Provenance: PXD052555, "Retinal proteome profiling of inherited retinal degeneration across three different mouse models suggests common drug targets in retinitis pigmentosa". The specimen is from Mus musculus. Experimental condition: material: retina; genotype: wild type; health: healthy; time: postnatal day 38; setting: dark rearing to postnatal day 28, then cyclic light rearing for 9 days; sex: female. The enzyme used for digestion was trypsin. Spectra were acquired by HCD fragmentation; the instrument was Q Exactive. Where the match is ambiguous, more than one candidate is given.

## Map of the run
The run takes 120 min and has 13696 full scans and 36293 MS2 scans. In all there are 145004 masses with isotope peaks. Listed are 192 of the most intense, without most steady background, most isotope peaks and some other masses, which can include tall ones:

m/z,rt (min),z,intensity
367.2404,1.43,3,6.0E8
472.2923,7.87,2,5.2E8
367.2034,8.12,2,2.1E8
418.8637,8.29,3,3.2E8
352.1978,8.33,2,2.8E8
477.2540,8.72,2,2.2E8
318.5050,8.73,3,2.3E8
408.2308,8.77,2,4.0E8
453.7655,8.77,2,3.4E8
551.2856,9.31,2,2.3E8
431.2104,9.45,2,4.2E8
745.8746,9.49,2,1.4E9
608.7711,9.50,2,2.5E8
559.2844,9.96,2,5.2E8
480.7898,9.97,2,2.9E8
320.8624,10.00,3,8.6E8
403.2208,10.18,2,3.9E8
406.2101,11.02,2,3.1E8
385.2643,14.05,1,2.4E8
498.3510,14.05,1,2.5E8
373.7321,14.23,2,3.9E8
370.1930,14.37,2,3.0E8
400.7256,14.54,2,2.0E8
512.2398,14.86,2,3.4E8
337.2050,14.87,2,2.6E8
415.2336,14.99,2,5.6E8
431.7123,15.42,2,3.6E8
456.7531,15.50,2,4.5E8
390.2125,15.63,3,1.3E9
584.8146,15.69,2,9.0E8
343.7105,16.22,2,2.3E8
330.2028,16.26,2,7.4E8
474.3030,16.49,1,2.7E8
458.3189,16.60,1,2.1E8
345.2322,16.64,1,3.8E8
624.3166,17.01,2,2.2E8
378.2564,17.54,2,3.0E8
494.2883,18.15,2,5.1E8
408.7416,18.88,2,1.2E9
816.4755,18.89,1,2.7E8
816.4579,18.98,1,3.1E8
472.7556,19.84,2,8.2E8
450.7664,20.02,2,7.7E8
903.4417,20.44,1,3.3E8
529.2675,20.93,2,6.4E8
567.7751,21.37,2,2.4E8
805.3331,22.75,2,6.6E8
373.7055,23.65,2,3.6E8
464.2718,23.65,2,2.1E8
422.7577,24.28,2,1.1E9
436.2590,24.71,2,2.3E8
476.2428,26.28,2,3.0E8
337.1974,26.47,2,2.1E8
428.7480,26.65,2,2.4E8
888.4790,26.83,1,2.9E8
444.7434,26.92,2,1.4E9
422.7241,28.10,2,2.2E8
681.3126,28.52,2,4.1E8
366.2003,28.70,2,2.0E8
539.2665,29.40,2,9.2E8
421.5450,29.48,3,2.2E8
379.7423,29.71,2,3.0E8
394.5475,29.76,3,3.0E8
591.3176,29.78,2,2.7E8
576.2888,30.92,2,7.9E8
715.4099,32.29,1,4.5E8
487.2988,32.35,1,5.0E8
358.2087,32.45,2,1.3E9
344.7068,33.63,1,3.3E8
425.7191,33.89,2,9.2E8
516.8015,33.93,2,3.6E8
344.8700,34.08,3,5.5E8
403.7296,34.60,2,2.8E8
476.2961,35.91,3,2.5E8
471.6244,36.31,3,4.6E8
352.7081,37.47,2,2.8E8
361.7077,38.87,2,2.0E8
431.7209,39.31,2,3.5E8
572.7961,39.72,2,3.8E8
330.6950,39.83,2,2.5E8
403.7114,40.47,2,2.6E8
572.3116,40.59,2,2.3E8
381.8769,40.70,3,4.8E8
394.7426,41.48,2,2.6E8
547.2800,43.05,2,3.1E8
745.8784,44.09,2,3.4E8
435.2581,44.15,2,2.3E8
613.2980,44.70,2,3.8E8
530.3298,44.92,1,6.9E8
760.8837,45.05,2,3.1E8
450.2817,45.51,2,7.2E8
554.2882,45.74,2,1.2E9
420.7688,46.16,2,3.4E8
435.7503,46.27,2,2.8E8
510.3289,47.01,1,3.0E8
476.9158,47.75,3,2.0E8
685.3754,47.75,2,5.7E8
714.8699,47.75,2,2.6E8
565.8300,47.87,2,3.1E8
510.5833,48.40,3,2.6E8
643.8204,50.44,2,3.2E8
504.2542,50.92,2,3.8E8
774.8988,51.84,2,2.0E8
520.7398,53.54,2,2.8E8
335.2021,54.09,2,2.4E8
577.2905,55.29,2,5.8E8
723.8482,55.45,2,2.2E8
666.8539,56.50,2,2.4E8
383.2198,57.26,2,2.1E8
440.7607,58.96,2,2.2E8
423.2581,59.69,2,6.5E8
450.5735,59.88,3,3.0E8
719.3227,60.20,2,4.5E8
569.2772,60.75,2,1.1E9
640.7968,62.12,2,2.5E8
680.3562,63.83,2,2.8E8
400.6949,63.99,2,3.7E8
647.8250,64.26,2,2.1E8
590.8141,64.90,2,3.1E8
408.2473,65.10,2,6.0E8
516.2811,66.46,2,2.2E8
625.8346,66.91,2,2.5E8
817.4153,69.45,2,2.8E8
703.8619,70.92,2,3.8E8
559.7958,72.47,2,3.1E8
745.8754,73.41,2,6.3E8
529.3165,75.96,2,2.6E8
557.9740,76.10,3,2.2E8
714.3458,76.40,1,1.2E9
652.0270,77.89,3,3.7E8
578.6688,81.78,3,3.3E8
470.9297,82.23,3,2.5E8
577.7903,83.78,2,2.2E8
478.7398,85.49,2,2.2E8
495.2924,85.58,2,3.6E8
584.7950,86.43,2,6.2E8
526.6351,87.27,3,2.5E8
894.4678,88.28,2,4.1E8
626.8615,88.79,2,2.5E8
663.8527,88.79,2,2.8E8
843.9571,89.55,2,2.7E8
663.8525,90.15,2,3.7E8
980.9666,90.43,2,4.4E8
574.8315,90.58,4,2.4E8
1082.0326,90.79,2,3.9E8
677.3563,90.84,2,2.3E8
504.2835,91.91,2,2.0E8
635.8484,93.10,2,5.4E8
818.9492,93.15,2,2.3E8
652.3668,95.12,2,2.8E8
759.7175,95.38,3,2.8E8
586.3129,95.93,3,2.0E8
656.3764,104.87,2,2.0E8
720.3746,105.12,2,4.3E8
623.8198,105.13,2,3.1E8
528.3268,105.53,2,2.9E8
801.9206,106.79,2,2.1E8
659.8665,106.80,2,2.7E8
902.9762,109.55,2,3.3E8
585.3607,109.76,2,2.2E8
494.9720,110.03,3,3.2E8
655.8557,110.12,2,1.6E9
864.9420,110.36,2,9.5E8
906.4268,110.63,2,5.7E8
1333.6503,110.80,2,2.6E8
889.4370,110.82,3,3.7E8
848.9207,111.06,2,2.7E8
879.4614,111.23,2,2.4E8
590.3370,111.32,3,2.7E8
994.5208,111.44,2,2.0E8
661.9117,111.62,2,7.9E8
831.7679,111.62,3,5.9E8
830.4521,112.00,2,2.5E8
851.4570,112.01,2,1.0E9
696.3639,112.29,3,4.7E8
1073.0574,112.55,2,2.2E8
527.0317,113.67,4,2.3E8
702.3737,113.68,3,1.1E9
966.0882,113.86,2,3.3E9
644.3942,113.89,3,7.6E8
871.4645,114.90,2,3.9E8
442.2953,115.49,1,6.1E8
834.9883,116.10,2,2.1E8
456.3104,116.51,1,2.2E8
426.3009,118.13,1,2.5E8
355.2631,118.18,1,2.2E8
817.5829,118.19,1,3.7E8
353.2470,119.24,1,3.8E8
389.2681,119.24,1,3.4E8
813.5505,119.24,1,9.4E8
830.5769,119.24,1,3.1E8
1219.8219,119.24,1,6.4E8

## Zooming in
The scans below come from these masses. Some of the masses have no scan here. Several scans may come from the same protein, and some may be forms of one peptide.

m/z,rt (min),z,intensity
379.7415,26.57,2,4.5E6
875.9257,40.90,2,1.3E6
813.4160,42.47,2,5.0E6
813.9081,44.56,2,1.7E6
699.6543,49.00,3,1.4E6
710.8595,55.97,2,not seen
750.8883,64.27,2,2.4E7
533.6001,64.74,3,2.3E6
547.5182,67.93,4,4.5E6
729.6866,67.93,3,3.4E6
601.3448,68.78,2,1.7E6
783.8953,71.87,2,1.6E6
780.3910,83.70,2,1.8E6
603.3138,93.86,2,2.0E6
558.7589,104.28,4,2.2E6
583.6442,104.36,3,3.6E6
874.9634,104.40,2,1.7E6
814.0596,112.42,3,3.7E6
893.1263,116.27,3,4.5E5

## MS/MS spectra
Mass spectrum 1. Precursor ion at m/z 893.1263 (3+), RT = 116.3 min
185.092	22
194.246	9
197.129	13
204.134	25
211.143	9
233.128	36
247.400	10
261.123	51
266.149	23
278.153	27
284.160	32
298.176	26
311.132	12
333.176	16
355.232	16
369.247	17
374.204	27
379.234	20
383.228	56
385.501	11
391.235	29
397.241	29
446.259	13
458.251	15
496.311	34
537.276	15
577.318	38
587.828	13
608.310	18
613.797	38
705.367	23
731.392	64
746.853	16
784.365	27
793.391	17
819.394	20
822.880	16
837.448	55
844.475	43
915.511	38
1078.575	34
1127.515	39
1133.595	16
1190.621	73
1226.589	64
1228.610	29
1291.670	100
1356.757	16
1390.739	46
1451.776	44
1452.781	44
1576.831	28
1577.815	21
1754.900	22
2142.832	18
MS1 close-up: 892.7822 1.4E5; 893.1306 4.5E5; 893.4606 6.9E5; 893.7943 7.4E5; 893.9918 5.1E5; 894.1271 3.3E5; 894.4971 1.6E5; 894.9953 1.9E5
First choice: IPVTDEEQTNVPYIYAIGDILEGK - fairly high
From: Thioredoxin reductase 1, cytoplasmic (Txnrd1, Q9JMH6)
Matched peaks: 1226.589 -> b11+, 731.392 -> y7+, 1452.781 -> y13+ M+1, 1451.776 -> y13+, 844.475 -> y8+, 1127.515 -> b10+, 915.511 -> y9+, 1078.575 -> y10+, 374.204 -> int. PYI, 784.365 -> b7+, 298.176 -> int. PVT, 204.134 -> y2+, 608.310 -> int. PYIYA, 333.176 -> y3+, 446.259 -> y4+, 211.143 -> b2+

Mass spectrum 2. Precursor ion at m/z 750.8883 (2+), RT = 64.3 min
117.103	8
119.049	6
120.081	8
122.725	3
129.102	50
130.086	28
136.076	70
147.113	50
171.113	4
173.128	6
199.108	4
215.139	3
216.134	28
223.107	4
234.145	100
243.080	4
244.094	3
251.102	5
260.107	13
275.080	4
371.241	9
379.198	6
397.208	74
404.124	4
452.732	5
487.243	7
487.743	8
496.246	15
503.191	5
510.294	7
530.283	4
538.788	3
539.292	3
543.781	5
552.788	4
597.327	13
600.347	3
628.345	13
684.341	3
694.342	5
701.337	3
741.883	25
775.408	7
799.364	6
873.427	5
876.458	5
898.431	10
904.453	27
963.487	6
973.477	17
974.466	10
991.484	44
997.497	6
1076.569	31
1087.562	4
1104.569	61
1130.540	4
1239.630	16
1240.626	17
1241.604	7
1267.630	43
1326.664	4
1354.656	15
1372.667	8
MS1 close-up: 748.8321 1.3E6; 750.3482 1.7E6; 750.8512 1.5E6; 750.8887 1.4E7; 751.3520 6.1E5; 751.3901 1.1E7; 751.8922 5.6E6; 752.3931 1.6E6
First choice: ITRQEFESIYSK - high
From: Recoverin (Rcvrn, P34057)
Matched peaks: 234.145 -> y2+, 397.208 -> y3+, 136.076 -> imm(Y), 1104.569 -> b9+, 147.113 -> y1+, 129.102 -> y1-H2O+, 991.484 -> b8+, 1267.630 -> b10+, 1076.569 -> a9+, 216.134 -> y2-H2O+, 130.086 -> y1-NH3+, 904.453 -> b7+, 741.883 -> precursor-H2O++, 973.477 -> b8-H2O+, 1240.626 -> a10+ M+1, 1239.630 -> a10+, 496.246 -> b8++, 1354.656 -> b11+, 628.345 -> b5+, 597.327 -> y5+, 974.466 -> b8-NH3+, 371.241 -> b3+, 120.081 -> imm(F), 487.743 -> b8-H2O++ M+1, 775.408 -> b6+, 510.294 -> y4+, 487.243 -> b8-H2O++, 379.198 -> y3-H2O+, 963.487 -> a8+, 876.458 -> a7+, 694.342 -> y11++, 543.781 -> b9-H2O++, 251.102 -> int. YS, 452.732 -> b7++, 873.427 -> y7+, 552.788 -> b9++, 223.107 -> int. YS-CO, 1326.664 -> a11+, 1130.540 -> y9+, 215.139 -> b2+, 600.347 -> a5+

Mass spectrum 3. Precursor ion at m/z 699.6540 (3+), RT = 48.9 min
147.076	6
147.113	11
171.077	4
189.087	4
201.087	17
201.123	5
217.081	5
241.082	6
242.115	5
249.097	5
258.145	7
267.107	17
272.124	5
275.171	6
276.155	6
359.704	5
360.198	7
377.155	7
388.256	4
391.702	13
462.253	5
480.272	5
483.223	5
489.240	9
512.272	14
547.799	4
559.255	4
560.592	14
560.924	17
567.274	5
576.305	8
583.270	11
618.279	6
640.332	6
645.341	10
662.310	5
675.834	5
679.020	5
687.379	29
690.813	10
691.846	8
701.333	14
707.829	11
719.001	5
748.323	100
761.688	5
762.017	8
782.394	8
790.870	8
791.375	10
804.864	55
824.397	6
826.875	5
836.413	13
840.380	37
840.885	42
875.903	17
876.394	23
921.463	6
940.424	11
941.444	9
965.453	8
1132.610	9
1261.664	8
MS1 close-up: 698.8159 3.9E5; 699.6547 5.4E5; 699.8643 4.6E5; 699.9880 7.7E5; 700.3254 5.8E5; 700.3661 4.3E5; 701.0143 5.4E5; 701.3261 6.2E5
First choice: RLQN[Deamidated]GEHEEAGTGDLAAEAAG - fairly high
From: Guanylyl cyclase-activating protein 1 (Guca1a, P43081)
Matched peaks: 748.323 -> b14++, 804.864 -> b15++, 840.885 -> b16++ M+1, 840.380 -> b16++, 875.903 -> b17++, 836.413 -> b7+, 940.424 -> b18++, 583.270 -> b10++, 690.813 -> b13++, 965.453 -> b8+, 147.076 -> y2+, 272.124 -> int. AAE, 483.223 -> b8++, 662.310 -> b12++

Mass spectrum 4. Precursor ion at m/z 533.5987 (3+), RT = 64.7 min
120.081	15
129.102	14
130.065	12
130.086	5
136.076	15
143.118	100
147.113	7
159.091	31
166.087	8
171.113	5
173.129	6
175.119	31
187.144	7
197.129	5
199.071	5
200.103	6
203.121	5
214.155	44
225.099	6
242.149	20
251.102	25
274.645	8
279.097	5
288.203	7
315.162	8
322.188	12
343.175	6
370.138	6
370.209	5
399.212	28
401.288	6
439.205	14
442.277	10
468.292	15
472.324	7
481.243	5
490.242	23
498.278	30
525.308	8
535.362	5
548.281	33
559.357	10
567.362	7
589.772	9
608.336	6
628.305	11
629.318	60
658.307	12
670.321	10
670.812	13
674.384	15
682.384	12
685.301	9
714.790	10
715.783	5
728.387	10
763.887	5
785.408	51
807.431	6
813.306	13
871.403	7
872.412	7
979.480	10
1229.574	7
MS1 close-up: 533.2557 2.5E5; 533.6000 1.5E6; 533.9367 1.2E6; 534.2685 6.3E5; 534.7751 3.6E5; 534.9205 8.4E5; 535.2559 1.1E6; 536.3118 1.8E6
First choice: [Carbamidomethyl]-LAQSNGWGVMVSHR - fairly high
From: Alpha-enolase (Eno1, P17182) (or a close relative)
Matched peaks: 143.118 -> a1+, 629.318 -> y5+, 785.408 -> y7+, 214.155 -> a2+, 175.119 -> y1+, 159.091 -> imm(W), 498.278 -> y4+, 399.212 -> y3+, 242.149 -> b2+, 670.812 -> y12-NH3++, 628.305 -> b6+, 670.321 -> y12-H2O++, 728.387 -> y6+, 315.162 -> y5++, 1229.574 -> y11+, 872.412 -> b8+ M+1, 871.403 -> b8+, 200.103 -> int. AQ, 225.099 -> int. SH, 343.175 -> int. WGV, 171.113 -> b1+, 370.209 -> b3+

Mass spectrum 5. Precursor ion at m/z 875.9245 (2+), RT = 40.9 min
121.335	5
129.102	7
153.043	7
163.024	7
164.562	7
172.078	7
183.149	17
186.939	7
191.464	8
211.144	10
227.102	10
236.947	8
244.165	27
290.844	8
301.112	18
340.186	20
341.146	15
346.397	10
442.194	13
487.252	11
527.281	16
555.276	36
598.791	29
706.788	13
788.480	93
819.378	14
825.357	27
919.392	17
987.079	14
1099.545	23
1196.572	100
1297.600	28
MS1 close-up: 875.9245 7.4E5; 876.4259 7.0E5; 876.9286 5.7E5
First choice: LPENTPPC[Carbamidomethyl]QQVDQPK - high
From: mRNA cap guanine-N(7) methyltransferase (Rnmt, Q9D0L8)
Matched peaks: 1196.572 -> y10+, 555.276 -> b5+, 598.791 -> y10++, 244.165 -> y2+, 340.186 -> b3+, 183.149 -> a2+, 527.281 -> a5+, 341.146 -> int. PEN, 819.378 -> y14++, 442.194 -> int. PENT, 487.252 -> y4+, 227.102 -> int. PE, 211.144 -> b2+, 129.102 -> y1-H2O+

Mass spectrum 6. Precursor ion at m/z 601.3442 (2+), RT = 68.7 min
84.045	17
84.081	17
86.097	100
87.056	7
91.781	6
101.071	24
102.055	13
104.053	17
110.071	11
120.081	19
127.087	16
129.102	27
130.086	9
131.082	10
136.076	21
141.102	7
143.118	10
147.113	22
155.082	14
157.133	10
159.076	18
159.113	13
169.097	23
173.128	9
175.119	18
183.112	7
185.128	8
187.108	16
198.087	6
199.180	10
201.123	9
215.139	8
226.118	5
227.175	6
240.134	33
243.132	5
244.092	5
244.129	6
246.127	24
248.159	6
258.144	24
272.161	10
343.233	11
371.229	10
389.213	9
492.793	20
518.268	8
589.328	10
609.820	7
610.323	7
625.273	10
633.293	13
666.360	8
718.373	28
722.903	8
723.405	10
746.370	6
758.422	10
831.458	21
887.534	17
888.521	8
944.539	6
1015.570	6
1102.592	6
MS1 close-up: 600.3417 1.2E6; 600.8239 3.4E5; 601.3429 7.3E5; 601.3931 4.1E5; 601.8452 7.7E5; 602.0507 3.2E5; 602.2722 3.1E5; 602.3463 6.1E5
First choice: VSALIESLNQK - high
From: DnaJ homolog subfamily B member 12 (Dnajb12, Q9QYI4)
Matched peaks: 86.097 -> imm(L/I), 240.134 -> b3-H2O+, 718.373 -> y6+, 129.102 -> y1-H2O+, 258.144 -> b3+, 101.071 -> imm(Q), 169.097 -> b2-H2O+, 147.113 -> y1+, 831.458 -> y7+, 84.045 -> imm(E-H2O), 84.081 -> imm(K-NH3), 187.108 -> b2+, 159.113 -> a2+, 102.055 -> imm(E), 343.233 -> a4+, 371.229 -> b4+, 589.328 -> y5+, 272.161 -> int. SAL, 389.213 -> y3+, 130.086 -> y1-NH3+, 87.056 -> imm(N), 1015.570 -> y9+, 944.539 -> y8+

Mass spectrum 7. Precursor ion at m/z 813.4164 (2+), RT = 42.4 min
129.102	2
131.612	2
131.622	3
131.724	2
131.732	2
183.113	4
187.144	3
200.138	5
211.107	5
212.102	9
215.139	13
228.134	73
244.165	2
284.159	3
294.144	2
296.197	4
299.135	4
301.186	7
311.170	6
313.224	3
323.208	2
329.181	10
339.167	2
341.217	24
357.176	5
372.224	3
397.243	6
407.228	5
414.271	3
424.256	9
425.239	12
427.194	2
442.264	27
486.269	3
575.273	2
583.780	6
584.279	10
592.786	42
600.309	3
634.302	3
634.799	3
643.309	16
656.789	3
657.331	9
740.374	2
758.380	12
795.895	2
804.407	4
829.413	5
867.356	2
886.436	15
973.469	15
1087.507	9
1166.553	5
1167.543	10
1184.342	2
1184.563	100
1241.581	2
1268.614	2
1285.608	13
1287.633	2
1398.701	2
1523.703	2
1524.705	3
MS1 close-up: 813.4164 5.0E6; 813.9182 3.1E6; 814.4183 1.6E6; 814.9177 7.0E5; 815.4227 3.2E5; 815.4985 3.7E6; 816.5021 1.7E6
First choice: LNITPNSGATGNNAGPK - high
From: Protein NDRG1 (Ndrg1, Q62433)
Matched peaks: 1184.563 -> y13+, 228.134 -> b2+, 592.786 -> y13++, 442.264 -> b4+, 341.217 -> b3+, 643.309 -> y14++, 886.436 -> y10+, 973.469 -> y11+, 215.139 -> int. IT, 1285.608 -> y14+, 758.380 -> y8+, 425.239 -> b4-NH3+, 329.181 -> int. NIT, 1167.543 -> y13-NH3+, 424.256 -> b4-H2O+, 657.331 -> y7+, 212.102 -> int. PN, 1087.507 -> y12+, 301.186 -> y3+, 583.780 -> y13-H2O++, 311.170 -> int. NIT-H2O, 829.413 -> y9+, 200.138 -> a2+, 211.107 -> b2-NH3+, 1166.553 -> y13-H2O+, 299.135 -> int. PNS, 804.407 -> precursor-H2O++, 414.271 -> a4+, 486.269 -> y5+, 372.224 -> y4+, 313.224 -> a3+, 284.159 -> y3-NH3+, 634.799 -> y14-NH3++, 187.144 -> int. IT-CO, 634.302 -> y14-H2O++, 600.309 -> y6+, 244.165 -> y2+, 427.194 -> int. PNSGA, 1398.701 -> y15+, 740.374 -> y8-H2O+, 323.208 -> b3-H2O+, 129.102 -> y1-H2O+

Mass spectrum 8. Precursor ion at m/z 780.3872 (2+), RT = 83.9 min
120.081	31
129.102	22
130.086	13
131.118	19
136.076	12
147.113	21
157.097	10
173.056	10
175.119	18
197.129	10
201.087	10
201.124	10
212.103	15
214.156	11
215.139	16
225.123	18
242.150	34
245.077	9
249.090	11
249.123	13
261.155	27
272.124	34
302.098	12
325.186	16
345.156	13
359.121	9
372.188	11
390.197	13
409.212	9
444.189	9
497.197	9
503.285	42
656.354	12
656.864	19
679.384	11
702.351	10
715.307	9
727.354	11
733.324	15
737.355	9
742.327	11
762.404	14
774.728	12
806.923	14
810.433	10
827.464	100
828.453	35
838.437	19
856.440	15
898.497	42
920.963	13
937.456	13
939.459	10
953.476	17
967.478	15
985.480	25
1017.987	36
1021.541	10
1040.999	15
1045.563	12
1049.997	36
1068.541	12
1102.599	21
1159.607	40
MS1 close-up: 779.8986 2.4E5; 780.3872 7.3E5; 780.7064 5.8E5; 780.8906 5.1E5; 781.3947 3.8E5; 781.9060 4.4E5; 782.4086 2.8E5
First choice: VGDEGGFAPNILENK - high
From: Alpha-enolase (Eno1, P17182)
Matched peaks: 827.464 -> y7+, 898.497 -> y8+, 503.285 -> y4+, 1159.607 -> y11+, 272.124 -> b3+, 120.081 -> imm(F), 261.155 -> y2+, 129.102 -> a2+, 147.113 -> y1+, 1102.599 -> y10+, 325.186 -> int. PNI, 733.324 -> b8+, 212.103 -> int. PN, 390.197 -> y3+, 130.086 -> y1-NH3+, 1045.563 -> y9+, 302.098 -> int. GDE, 372.188 -> y3-H2O+, 810.433 -> y7-NH3+, 157.097 -> b2+, 702.351 -> y13++, 173.056 -> int. GD, 245.077 -> int. DE, 715.307 -> b8-H2O+, 359.121 -> int. GDEG, 497.197 -> b6-H2O+

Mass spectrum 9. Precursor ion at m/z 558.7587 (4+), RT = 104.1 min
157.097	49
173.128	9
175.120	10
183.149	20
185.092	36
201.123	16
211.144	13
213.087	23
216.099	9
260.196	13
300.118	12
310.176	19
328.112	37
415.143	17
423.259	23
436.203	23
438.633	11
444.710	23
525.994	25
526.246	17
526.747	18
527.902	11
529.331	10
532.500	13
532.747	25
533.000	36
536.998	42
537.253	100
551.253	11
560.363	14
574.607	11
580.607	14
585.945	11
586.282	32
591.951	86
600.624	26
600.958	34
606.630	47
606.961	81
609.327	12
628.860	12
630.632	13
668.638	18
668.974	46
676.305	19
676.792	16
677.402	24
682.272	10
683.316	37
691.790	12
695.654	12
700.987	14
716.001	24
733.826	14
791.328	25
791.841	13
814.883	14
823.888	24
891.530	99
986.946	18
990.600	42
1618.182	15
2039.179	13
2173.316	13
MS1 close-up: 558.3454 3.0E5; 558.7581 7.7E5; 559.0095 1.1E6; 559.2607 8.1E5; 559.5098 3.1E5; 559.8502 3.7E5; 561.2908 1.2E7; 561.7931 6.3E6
First choice: SPDDPSRYITPDQLADLYK with a calcium ion in place of two protons (+37.947 Da); the site is not settled - low
From: Alpha-enolase (Eno1, P17182), if the peptide is right
Matched peaks: 537.253 -> y18++++ M+1, 606.961 -> y15+++ M+1, 157.097 -> a2+, 606.630 -> y15+++, 536.998 -> y18++++, 683.316 -> y17+++, 185.092 -> b2+, 423.259 -> y3+, 310.176 -> y2+, 415.143 -> b4+, 691.790 -> b12++, 609.327 -> y5+, 300.118 -> b3+

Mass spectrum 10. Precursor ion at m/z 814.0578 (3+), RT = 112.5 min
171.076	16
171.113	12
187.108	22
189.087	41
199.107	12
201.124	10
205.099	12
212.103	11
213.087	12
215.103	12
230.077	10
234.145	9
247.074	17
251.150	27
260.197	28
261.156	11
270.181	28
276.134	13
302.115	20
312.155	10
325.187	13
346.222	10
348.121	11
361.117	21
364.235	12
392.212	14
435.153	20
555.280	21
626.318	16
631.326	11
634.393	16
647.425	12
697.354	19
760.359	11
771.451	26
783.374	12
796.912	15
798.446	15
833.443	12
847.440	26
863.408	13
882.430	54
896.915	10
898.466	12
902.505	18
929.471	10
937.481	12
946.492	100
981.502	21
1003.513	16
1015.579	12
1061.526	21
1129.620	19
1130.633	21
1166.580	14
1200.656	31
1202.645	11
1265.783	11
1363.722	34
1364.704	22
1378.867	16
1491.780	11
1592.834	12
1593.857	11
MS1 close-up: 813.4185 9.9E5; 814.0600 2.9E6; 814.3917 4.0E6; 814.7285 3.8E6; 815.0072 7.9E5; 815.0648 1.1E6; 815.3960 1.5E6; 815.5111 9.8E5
First choice: STMDNPTTTQYANLMHNFILK - high
From: Dynein light chain roadblock-type 1 (Dynlrb1, P62627)
Matched peaks: 946.492 -> y16++, 189.087 -> b2+, 1363.722 -> y11+, 1200.656 -> y10+, 260.197 -> y2+, 847.440 -> y14++, 771.451 -> y6+, 1130.633 -> y9+ M+1, 361.117 -> int. MDN, 302.115 -> b3-H2O+, 435.153 -> b4+, 1129.620 -> y9+, 247.074 -> int. MD, 171.076 -> b2-H2O+, 1003.513 -> y17++, 634.393 -> y5+, 796.912 -> y13++, 199.107 -> int. PT, 1592.834 -> y13+, 1015.579 -> y8+, 171.113 -> int. PT-CO, 937.481 -> y16-H2O++, 348.121 -> int. TMD, 1491.780 -> y12+, 212.103 -> int. NP, 230.077 -> int. DN

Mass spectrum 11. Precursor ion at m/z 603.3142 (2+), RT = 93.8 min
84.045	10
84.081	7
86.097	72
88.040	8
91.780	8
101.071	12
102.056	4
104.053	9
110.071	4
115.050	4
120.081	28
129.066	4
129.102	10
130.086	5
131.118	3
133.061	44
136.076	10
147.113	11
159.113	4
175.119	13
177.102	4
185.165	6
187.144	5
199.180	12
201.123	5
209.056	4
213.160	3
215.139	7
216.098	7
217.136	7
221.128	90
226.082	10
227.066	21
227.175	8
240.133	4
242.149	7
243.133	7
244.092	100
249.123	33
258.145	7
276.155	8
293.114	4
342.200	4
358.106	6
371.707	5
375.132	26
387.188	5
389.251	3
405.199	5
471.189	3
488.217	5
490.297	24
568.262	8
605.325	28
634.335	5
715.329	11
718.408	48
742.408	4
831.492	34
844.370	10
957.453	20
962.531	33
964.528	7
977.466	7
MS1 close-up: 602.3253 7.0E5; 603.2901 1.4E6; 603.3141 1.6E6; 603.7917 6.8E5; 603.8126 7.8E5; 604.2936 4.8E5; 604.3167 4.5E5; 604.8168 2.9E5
First choice: DQMLLDTLTR - high
From: Guanylyl cyclase-activating protein 1 (Guca1a, P43081)
Matched peaks: 244.092 -> b2+, 86.097 -> imm(L/I), 718.408 -> y6+, 831.492 -> y7+, 962.531 -> y8+, 605.325 -> y5+, 375.132 -> b3+, 490.297 -> y4+, 227.066 -> b2-NH3+, 175.119 -> y1+, 101.071 -> imm(Q), 199.180 -> int. LL-CO, 226.082 -> b2-H2O+, 84.045 -> imm(Q-NH3), 104.053 -> imm(M), 88.040 -> a1+, 227.175 -> int. LL, 215.139 -> int. TL, 216.098 -> a2+, 358.106 -> b3-NH3+, 488.217 -> b4+, 187.144 -> int. TL-CO, 342.200 -> int. LLD, 471.189 -> b4-NH3+, 389.251 -> y3+
Apparently also in the isolation window: TFLEFYEEK, charge 2, m/z 603.29; its peaks: 147.113 -> y1+, 249.123 -> b2+, 276.155 -> y2+, 405.199 -> y3+, 568.262 -> y4+, 715.329 -> y5+, 844.370 -> y6+, 957.453 -> y7+

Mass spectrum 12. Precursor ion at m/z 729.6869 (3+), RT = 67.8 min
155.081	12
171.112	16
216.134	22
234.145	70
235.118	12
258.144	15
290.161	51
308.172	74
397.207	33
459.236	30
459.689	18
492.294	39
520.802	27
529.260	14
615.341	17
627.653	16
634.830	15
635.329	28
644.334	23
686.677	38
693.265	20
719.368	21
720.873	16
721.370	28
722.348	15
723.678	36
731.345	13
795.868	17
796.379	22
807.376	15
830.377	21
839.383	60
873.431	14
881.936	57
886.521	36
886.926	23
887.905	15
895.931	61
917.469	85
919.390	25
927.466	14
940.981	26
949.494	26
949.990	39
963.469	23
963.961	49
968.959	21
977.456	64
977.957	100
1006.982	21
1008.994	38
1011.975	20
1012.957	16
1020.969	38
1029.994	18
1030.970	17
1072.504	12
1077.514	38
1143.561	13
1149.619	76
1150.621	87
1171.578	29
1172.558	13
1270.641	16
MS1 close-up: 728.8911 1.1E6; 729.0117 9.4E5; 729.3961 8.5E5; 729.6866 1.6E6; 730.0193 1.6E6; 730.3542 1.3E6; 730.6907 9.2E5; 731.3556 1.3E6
Against scan 2, the neutral mass is about 686.28 Da heavier. Shared peaks include that scan's y2+, y3+ and y7+. Moved by the same mass, divided by the ion's charge: that scan's b7++ to 795.868 (b13++ here), b8++ to 839.383 (b14++ here), b9++ to 895.931 (b15++ here).
First choice: EC[Carbamidomethyl]PSGRITRQEFESIYSK - high
From: Recoverin (Rcvrn, P34057)
Matched peaks: 977.957 -> b16++ M+1, 234.145 -> y2+, 977.456 -> b16++, 895.931 -> b15++, 839.383 -> b14++, 290.161 -> y5-H2O++, 949.990 -> y16++ M+1, 1020.969 -> b17++, 723.678 -> precursor-H2O+++, 397.207 -> y3+, 940.981 -> y16-NH3++, 949.494 -> y16++, 886.926 -> b15-H2O++, 216.134 -> y2-H2O+, 830.377 -> b14-H2O++, 1011.975 -> b17-H2O++, 795.868 -> b13++, 722.348 -> b12-H2O++, 873.431 -> y7+, 529.260 -> b9++, 731.345 -> b12++

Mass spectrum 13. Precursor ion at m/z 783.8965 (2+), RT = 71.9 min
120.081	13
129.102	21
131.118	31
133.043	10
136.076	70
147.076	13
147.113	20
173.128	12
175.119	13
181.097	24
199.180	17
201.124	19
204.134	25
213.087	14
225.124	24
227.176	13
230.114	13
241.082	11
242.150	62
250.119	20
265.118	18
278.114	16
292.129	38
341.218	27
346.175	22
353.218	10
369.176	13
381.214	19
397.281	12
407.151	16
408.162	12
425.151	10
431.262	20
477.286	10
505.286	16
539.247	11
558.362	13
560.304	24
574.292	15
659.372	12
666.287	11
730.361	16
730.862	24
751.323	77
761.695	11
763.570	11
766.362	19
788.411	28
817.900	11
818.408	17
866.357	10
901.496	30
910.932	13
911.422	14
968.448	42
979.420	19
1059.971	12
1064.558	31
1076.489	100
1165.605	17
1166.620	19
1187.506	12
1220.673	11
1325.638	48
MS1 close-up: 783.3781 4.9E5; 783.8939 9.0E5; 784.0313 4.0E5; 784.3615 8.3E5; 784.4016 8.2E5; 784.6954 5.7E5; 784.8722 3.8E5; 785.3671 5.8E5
First choice: LQC[Carbamidomethyl]TYIEVEQVGK - high
From: Secernin-2 (Scrn2, Q8VCA8)
Matched peaks: 136.076 -> imm(Y), 242.150 -> b2+, 1325.638 -> y11+, 1064.558 -> y9+, 901.496 -> y8+, 788.411 -> y7+, 204.134 -> y2+, 225.124 -> b2-NH3+, 560.304 -> y5+, 129.102 -> y1-H2O+, 431.262 -> y4+, 147.113 -> y1+, 1165.605 -> y10+, 659.372 -> y6+, 666.287 -> b5+, 133.043 -> imm(C(cam)), 425.151 -> int. C[Carbamidomethyl]TY

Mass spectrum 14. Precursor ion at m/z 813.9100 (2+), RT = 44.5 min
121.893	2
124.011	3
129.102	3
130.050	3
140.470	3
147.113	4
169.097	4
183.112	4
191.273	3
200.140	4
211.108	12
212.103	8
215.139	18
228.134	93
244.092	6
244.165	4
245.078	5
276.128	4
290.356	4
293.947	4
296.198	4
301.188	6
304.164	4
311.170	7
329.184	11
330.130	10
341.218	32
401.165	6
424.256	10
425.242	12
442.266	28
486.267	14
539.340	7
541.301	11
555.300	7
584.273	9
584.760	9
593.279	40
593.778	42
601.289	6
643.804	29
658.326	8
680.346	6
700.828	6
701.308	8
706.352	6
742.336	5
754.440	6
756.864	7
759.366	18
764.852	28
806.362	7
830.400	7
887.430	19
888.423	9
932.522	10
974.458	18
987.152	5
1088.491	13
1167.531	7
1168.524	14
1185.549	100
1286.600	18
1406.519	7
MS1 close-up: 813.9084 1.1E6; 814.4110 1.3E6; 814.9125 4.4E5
Relative to scan 7, the neutral mass is about 0.99 Da heavier. Shared peaks include scan 7's b2+, b3+, b4+, y2+, y3+ and y5+. Moved by the same mass: scan 7's y6+ to 601.289, y8+ to 759.366, y9+ to 830.400, y10+ to 887.430, y11+ to 974.458.
First choice: LNITPNSGATGN[Deamidated]NAGPK - fairly high
From: Protein NDRG1 (Ndrg1, Q62433)
Matched peaks: 1185.549 -> y13+, 228.134 -> b2+, 593.778 -> y13++ M+1, 593.279 -> y13++, 341.218 -> b3+, 643.804 -> y14++, 442.266 -> b4+, 887.430 -> y10+, 215.139 -> int. IT, 759.366 -> y8+, 974.458 -> y11+, 1286.600 -> y14+, 486.267 -> y5+, 1168.524 -> y13-NH3+, 1088.491 -> y12+, 425.242 -> b4-NH3+, 211.108 -> b2-NH3+, 329.184 -> int. NIT, 424.256 -> b4-H2O+, 584.273 -> y6-NH3+, 584.760 -> y13-NH3++, 212.103 -> int. PN, 830.400 -> y9+, 311.170 -> int. NIT-H2O, 1167.531 -> y13-H2O+, 301.188 -> y3+, 601.289 -> y6+, 742.336 -> y8-NH3+, 147.113 -> y1+, 200.140 -> a2+, 244.165 -> y2+, 129.102 -> y1-H2O+

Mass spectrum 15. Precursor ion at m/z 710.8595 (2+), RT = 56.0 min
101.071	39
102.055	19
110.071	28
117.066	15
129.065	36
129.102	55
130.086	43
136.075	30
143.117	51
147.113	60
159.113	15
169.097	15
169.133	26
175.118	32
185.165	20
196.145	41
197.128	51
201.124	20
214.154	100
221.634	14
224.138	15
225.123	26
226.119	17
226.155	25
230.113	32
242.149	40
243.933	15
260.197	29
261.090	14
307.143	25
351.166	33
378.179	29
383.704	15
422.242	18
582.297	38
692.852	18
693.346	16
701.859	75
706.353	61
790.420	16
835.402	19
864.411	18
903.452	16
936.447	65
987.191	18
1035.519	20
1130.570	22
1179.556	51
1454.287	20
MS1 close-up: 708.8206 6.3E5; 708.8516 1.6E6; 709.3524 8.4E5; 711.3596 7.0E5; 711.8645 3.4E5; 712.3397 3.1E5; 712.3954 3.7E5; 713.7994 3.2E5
First choice: QIGSVTESLQAC[Carbamidomethyl]K - low; alternatively QIGSVTESIQAC[Carbamidomethyl]K - low
The sequence fits with Ile and with Leu.
From: Alpha-enolase (Eno1, P17182) (or a close relative)
Matched peaks (best match): 214.154 -> a2+, 701.859 -> precursor-H2O++, 936.447 -> y8+, 706.353 -> y6+, 147.113 -> y1+, 129.102 -> y1-H2O+, 1179.556 -> y11+, 130.086 -> y1-NH3+, 242.149 -> b2+, 101.071 -> a1+, 378.179 -> y3+, 225.123 -> b2-NH3+, 307.143 -> y2+, 1035.519 -> y9+, 201.124 -> int. VT, 835.402 -> y7+, 102.055 -> imm(E), 224.138 -> b2-H2O+

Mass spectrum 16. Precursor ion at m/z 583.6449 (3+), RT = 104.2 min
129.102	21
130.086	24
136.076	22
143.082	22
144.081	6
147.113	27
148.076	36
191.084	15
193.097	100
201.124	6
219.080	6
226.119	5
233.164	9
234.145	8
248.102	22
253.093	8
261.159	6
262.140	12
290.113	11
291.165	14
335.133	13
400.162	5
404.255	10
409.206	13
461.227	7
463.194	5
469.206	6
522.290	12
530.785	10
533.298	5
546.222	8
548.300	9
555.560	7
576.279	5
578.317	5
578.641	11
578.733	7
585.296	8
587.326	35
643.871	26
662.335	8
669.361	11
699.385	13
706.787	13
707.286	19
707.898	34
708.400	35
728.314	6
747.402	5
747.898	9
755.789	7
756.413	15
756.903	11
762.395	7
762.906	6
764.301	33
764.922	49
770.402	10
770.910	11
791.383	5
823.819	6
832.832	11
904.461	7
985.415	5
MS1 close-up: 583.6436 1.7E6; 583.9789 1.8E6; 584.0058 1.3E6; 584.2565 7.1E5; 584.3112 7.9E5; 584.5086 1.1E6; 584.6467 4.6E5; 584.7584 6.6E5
First choice: [Carbamidomethyl]-YNQILRIEEELGSK - fairly high
From: Alpha-enolase (Eno1, P17182)
Matched peaks: 193.097 -> a1+, 764.922 -> y13++, 587.326 -> y10++, 708.400 -> y12++ M+1, 707.898 -> y12++, 147.113 -> y1+, 643.871 -> y11++, 130.086 -> y1-NH3+, 136.076 -> imm(Y), 129.102 -> y1-H2O+, 756.413 -> y13-NH3++, 291.165 -> y3+, 699.385 -> y12-NH3++, 335.133 -> b2+, 530.785 -> y9++, 404.255 -> y4+, 234.145 -> y2+, 662.335 -> y6+, 904.461 -> y8+, 463.194 -> b3+, 791.383 -> y7+, 578.317 -> y10-H2O++, 533.298 -> y5+, 576.279 -> b4+

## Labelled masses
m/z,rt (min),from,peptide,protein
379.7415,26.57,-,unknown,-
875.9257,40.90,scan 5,LPENTPPC[Carbamidomethyl]QQVDQPK,Rnmt
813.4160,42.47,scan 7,LNITPNSGATGNNAGPK,Ndrg1
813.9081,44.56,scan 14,LNITPNSGATGN[Deamidated]NAGPK,Ndrg1
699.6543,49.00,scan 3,RLQN[Deamidated]GEHEEAGTGDLAAEAAG,Guca1a
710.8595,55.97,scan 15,QIGSVTESLQAC[Carbamidomethyl]K (I or L uncertain),Eno1 (or a close relative)
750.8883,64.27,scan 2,ITRQEFESIYSK,Rcvrn
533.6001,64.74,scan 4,[Carbamidomethyl]-LAQSNGWGVMVSHR,Eno1 (or a close relative)
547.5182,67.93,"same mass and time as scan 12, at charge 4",EC[Carbamidomethyl]PSGRITRQEFESIYSK,Rcvrn
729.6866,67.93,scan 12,EC[Carbamidomethyl]PSGRITRQEFESIYSK,Rcvrn
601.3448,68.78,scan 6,VSALIESLNQK,Dnajb12
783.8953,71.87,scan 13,LQC[Carbamidomethyl]TYIEVEQVGK,Scrn2
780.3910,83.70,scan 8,VGDEGGFAPNILENK,Eno1
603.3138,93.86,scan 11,DQMLLDTLTR,Guca1a
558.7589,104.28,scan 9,"SPDDPSRYITPDQLADLYK, carrying a calcium ion in place of two protons (+37.947 Da) at an undetermined site (only a guess)","Eno1, if the peptide is right"
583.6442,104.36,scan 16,[Carbamidomethyl]-YNQILRIEEELGSK,Eno1
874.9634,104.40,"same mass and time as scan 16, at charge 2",[Carbamidomethyl]-YNQILRIEEELGSK,Eno1
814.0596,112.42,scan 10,STMDNPTTTQYANLMHNFILK,Dynlrb1
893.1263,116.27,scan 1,IPVTDEEQTNVPYIYAIGDILEGK,Txnrd1

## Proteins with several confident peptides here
- Scans 2 and 12: 2 peptides of Recoverin (Rcvrn, P34057). These scans cover residues 38-55 of its 202 residues.
- Scans 3 and 11: 2 peptides of Guanylyl cyclase-activating protein 1 (Guca1a, P43081). These scans cover residues 163-172 and 182-202 of its 202 residues.
- Scans 4, 8, 15 and 16: 4 peptides of Alpha-enolase (Eno1, P17182). These scans cover residues 207-221, 346-372 and 407-420 of its 434 residues. 2 of the peptides could also come from a close relative. Scan 9 may belong here too.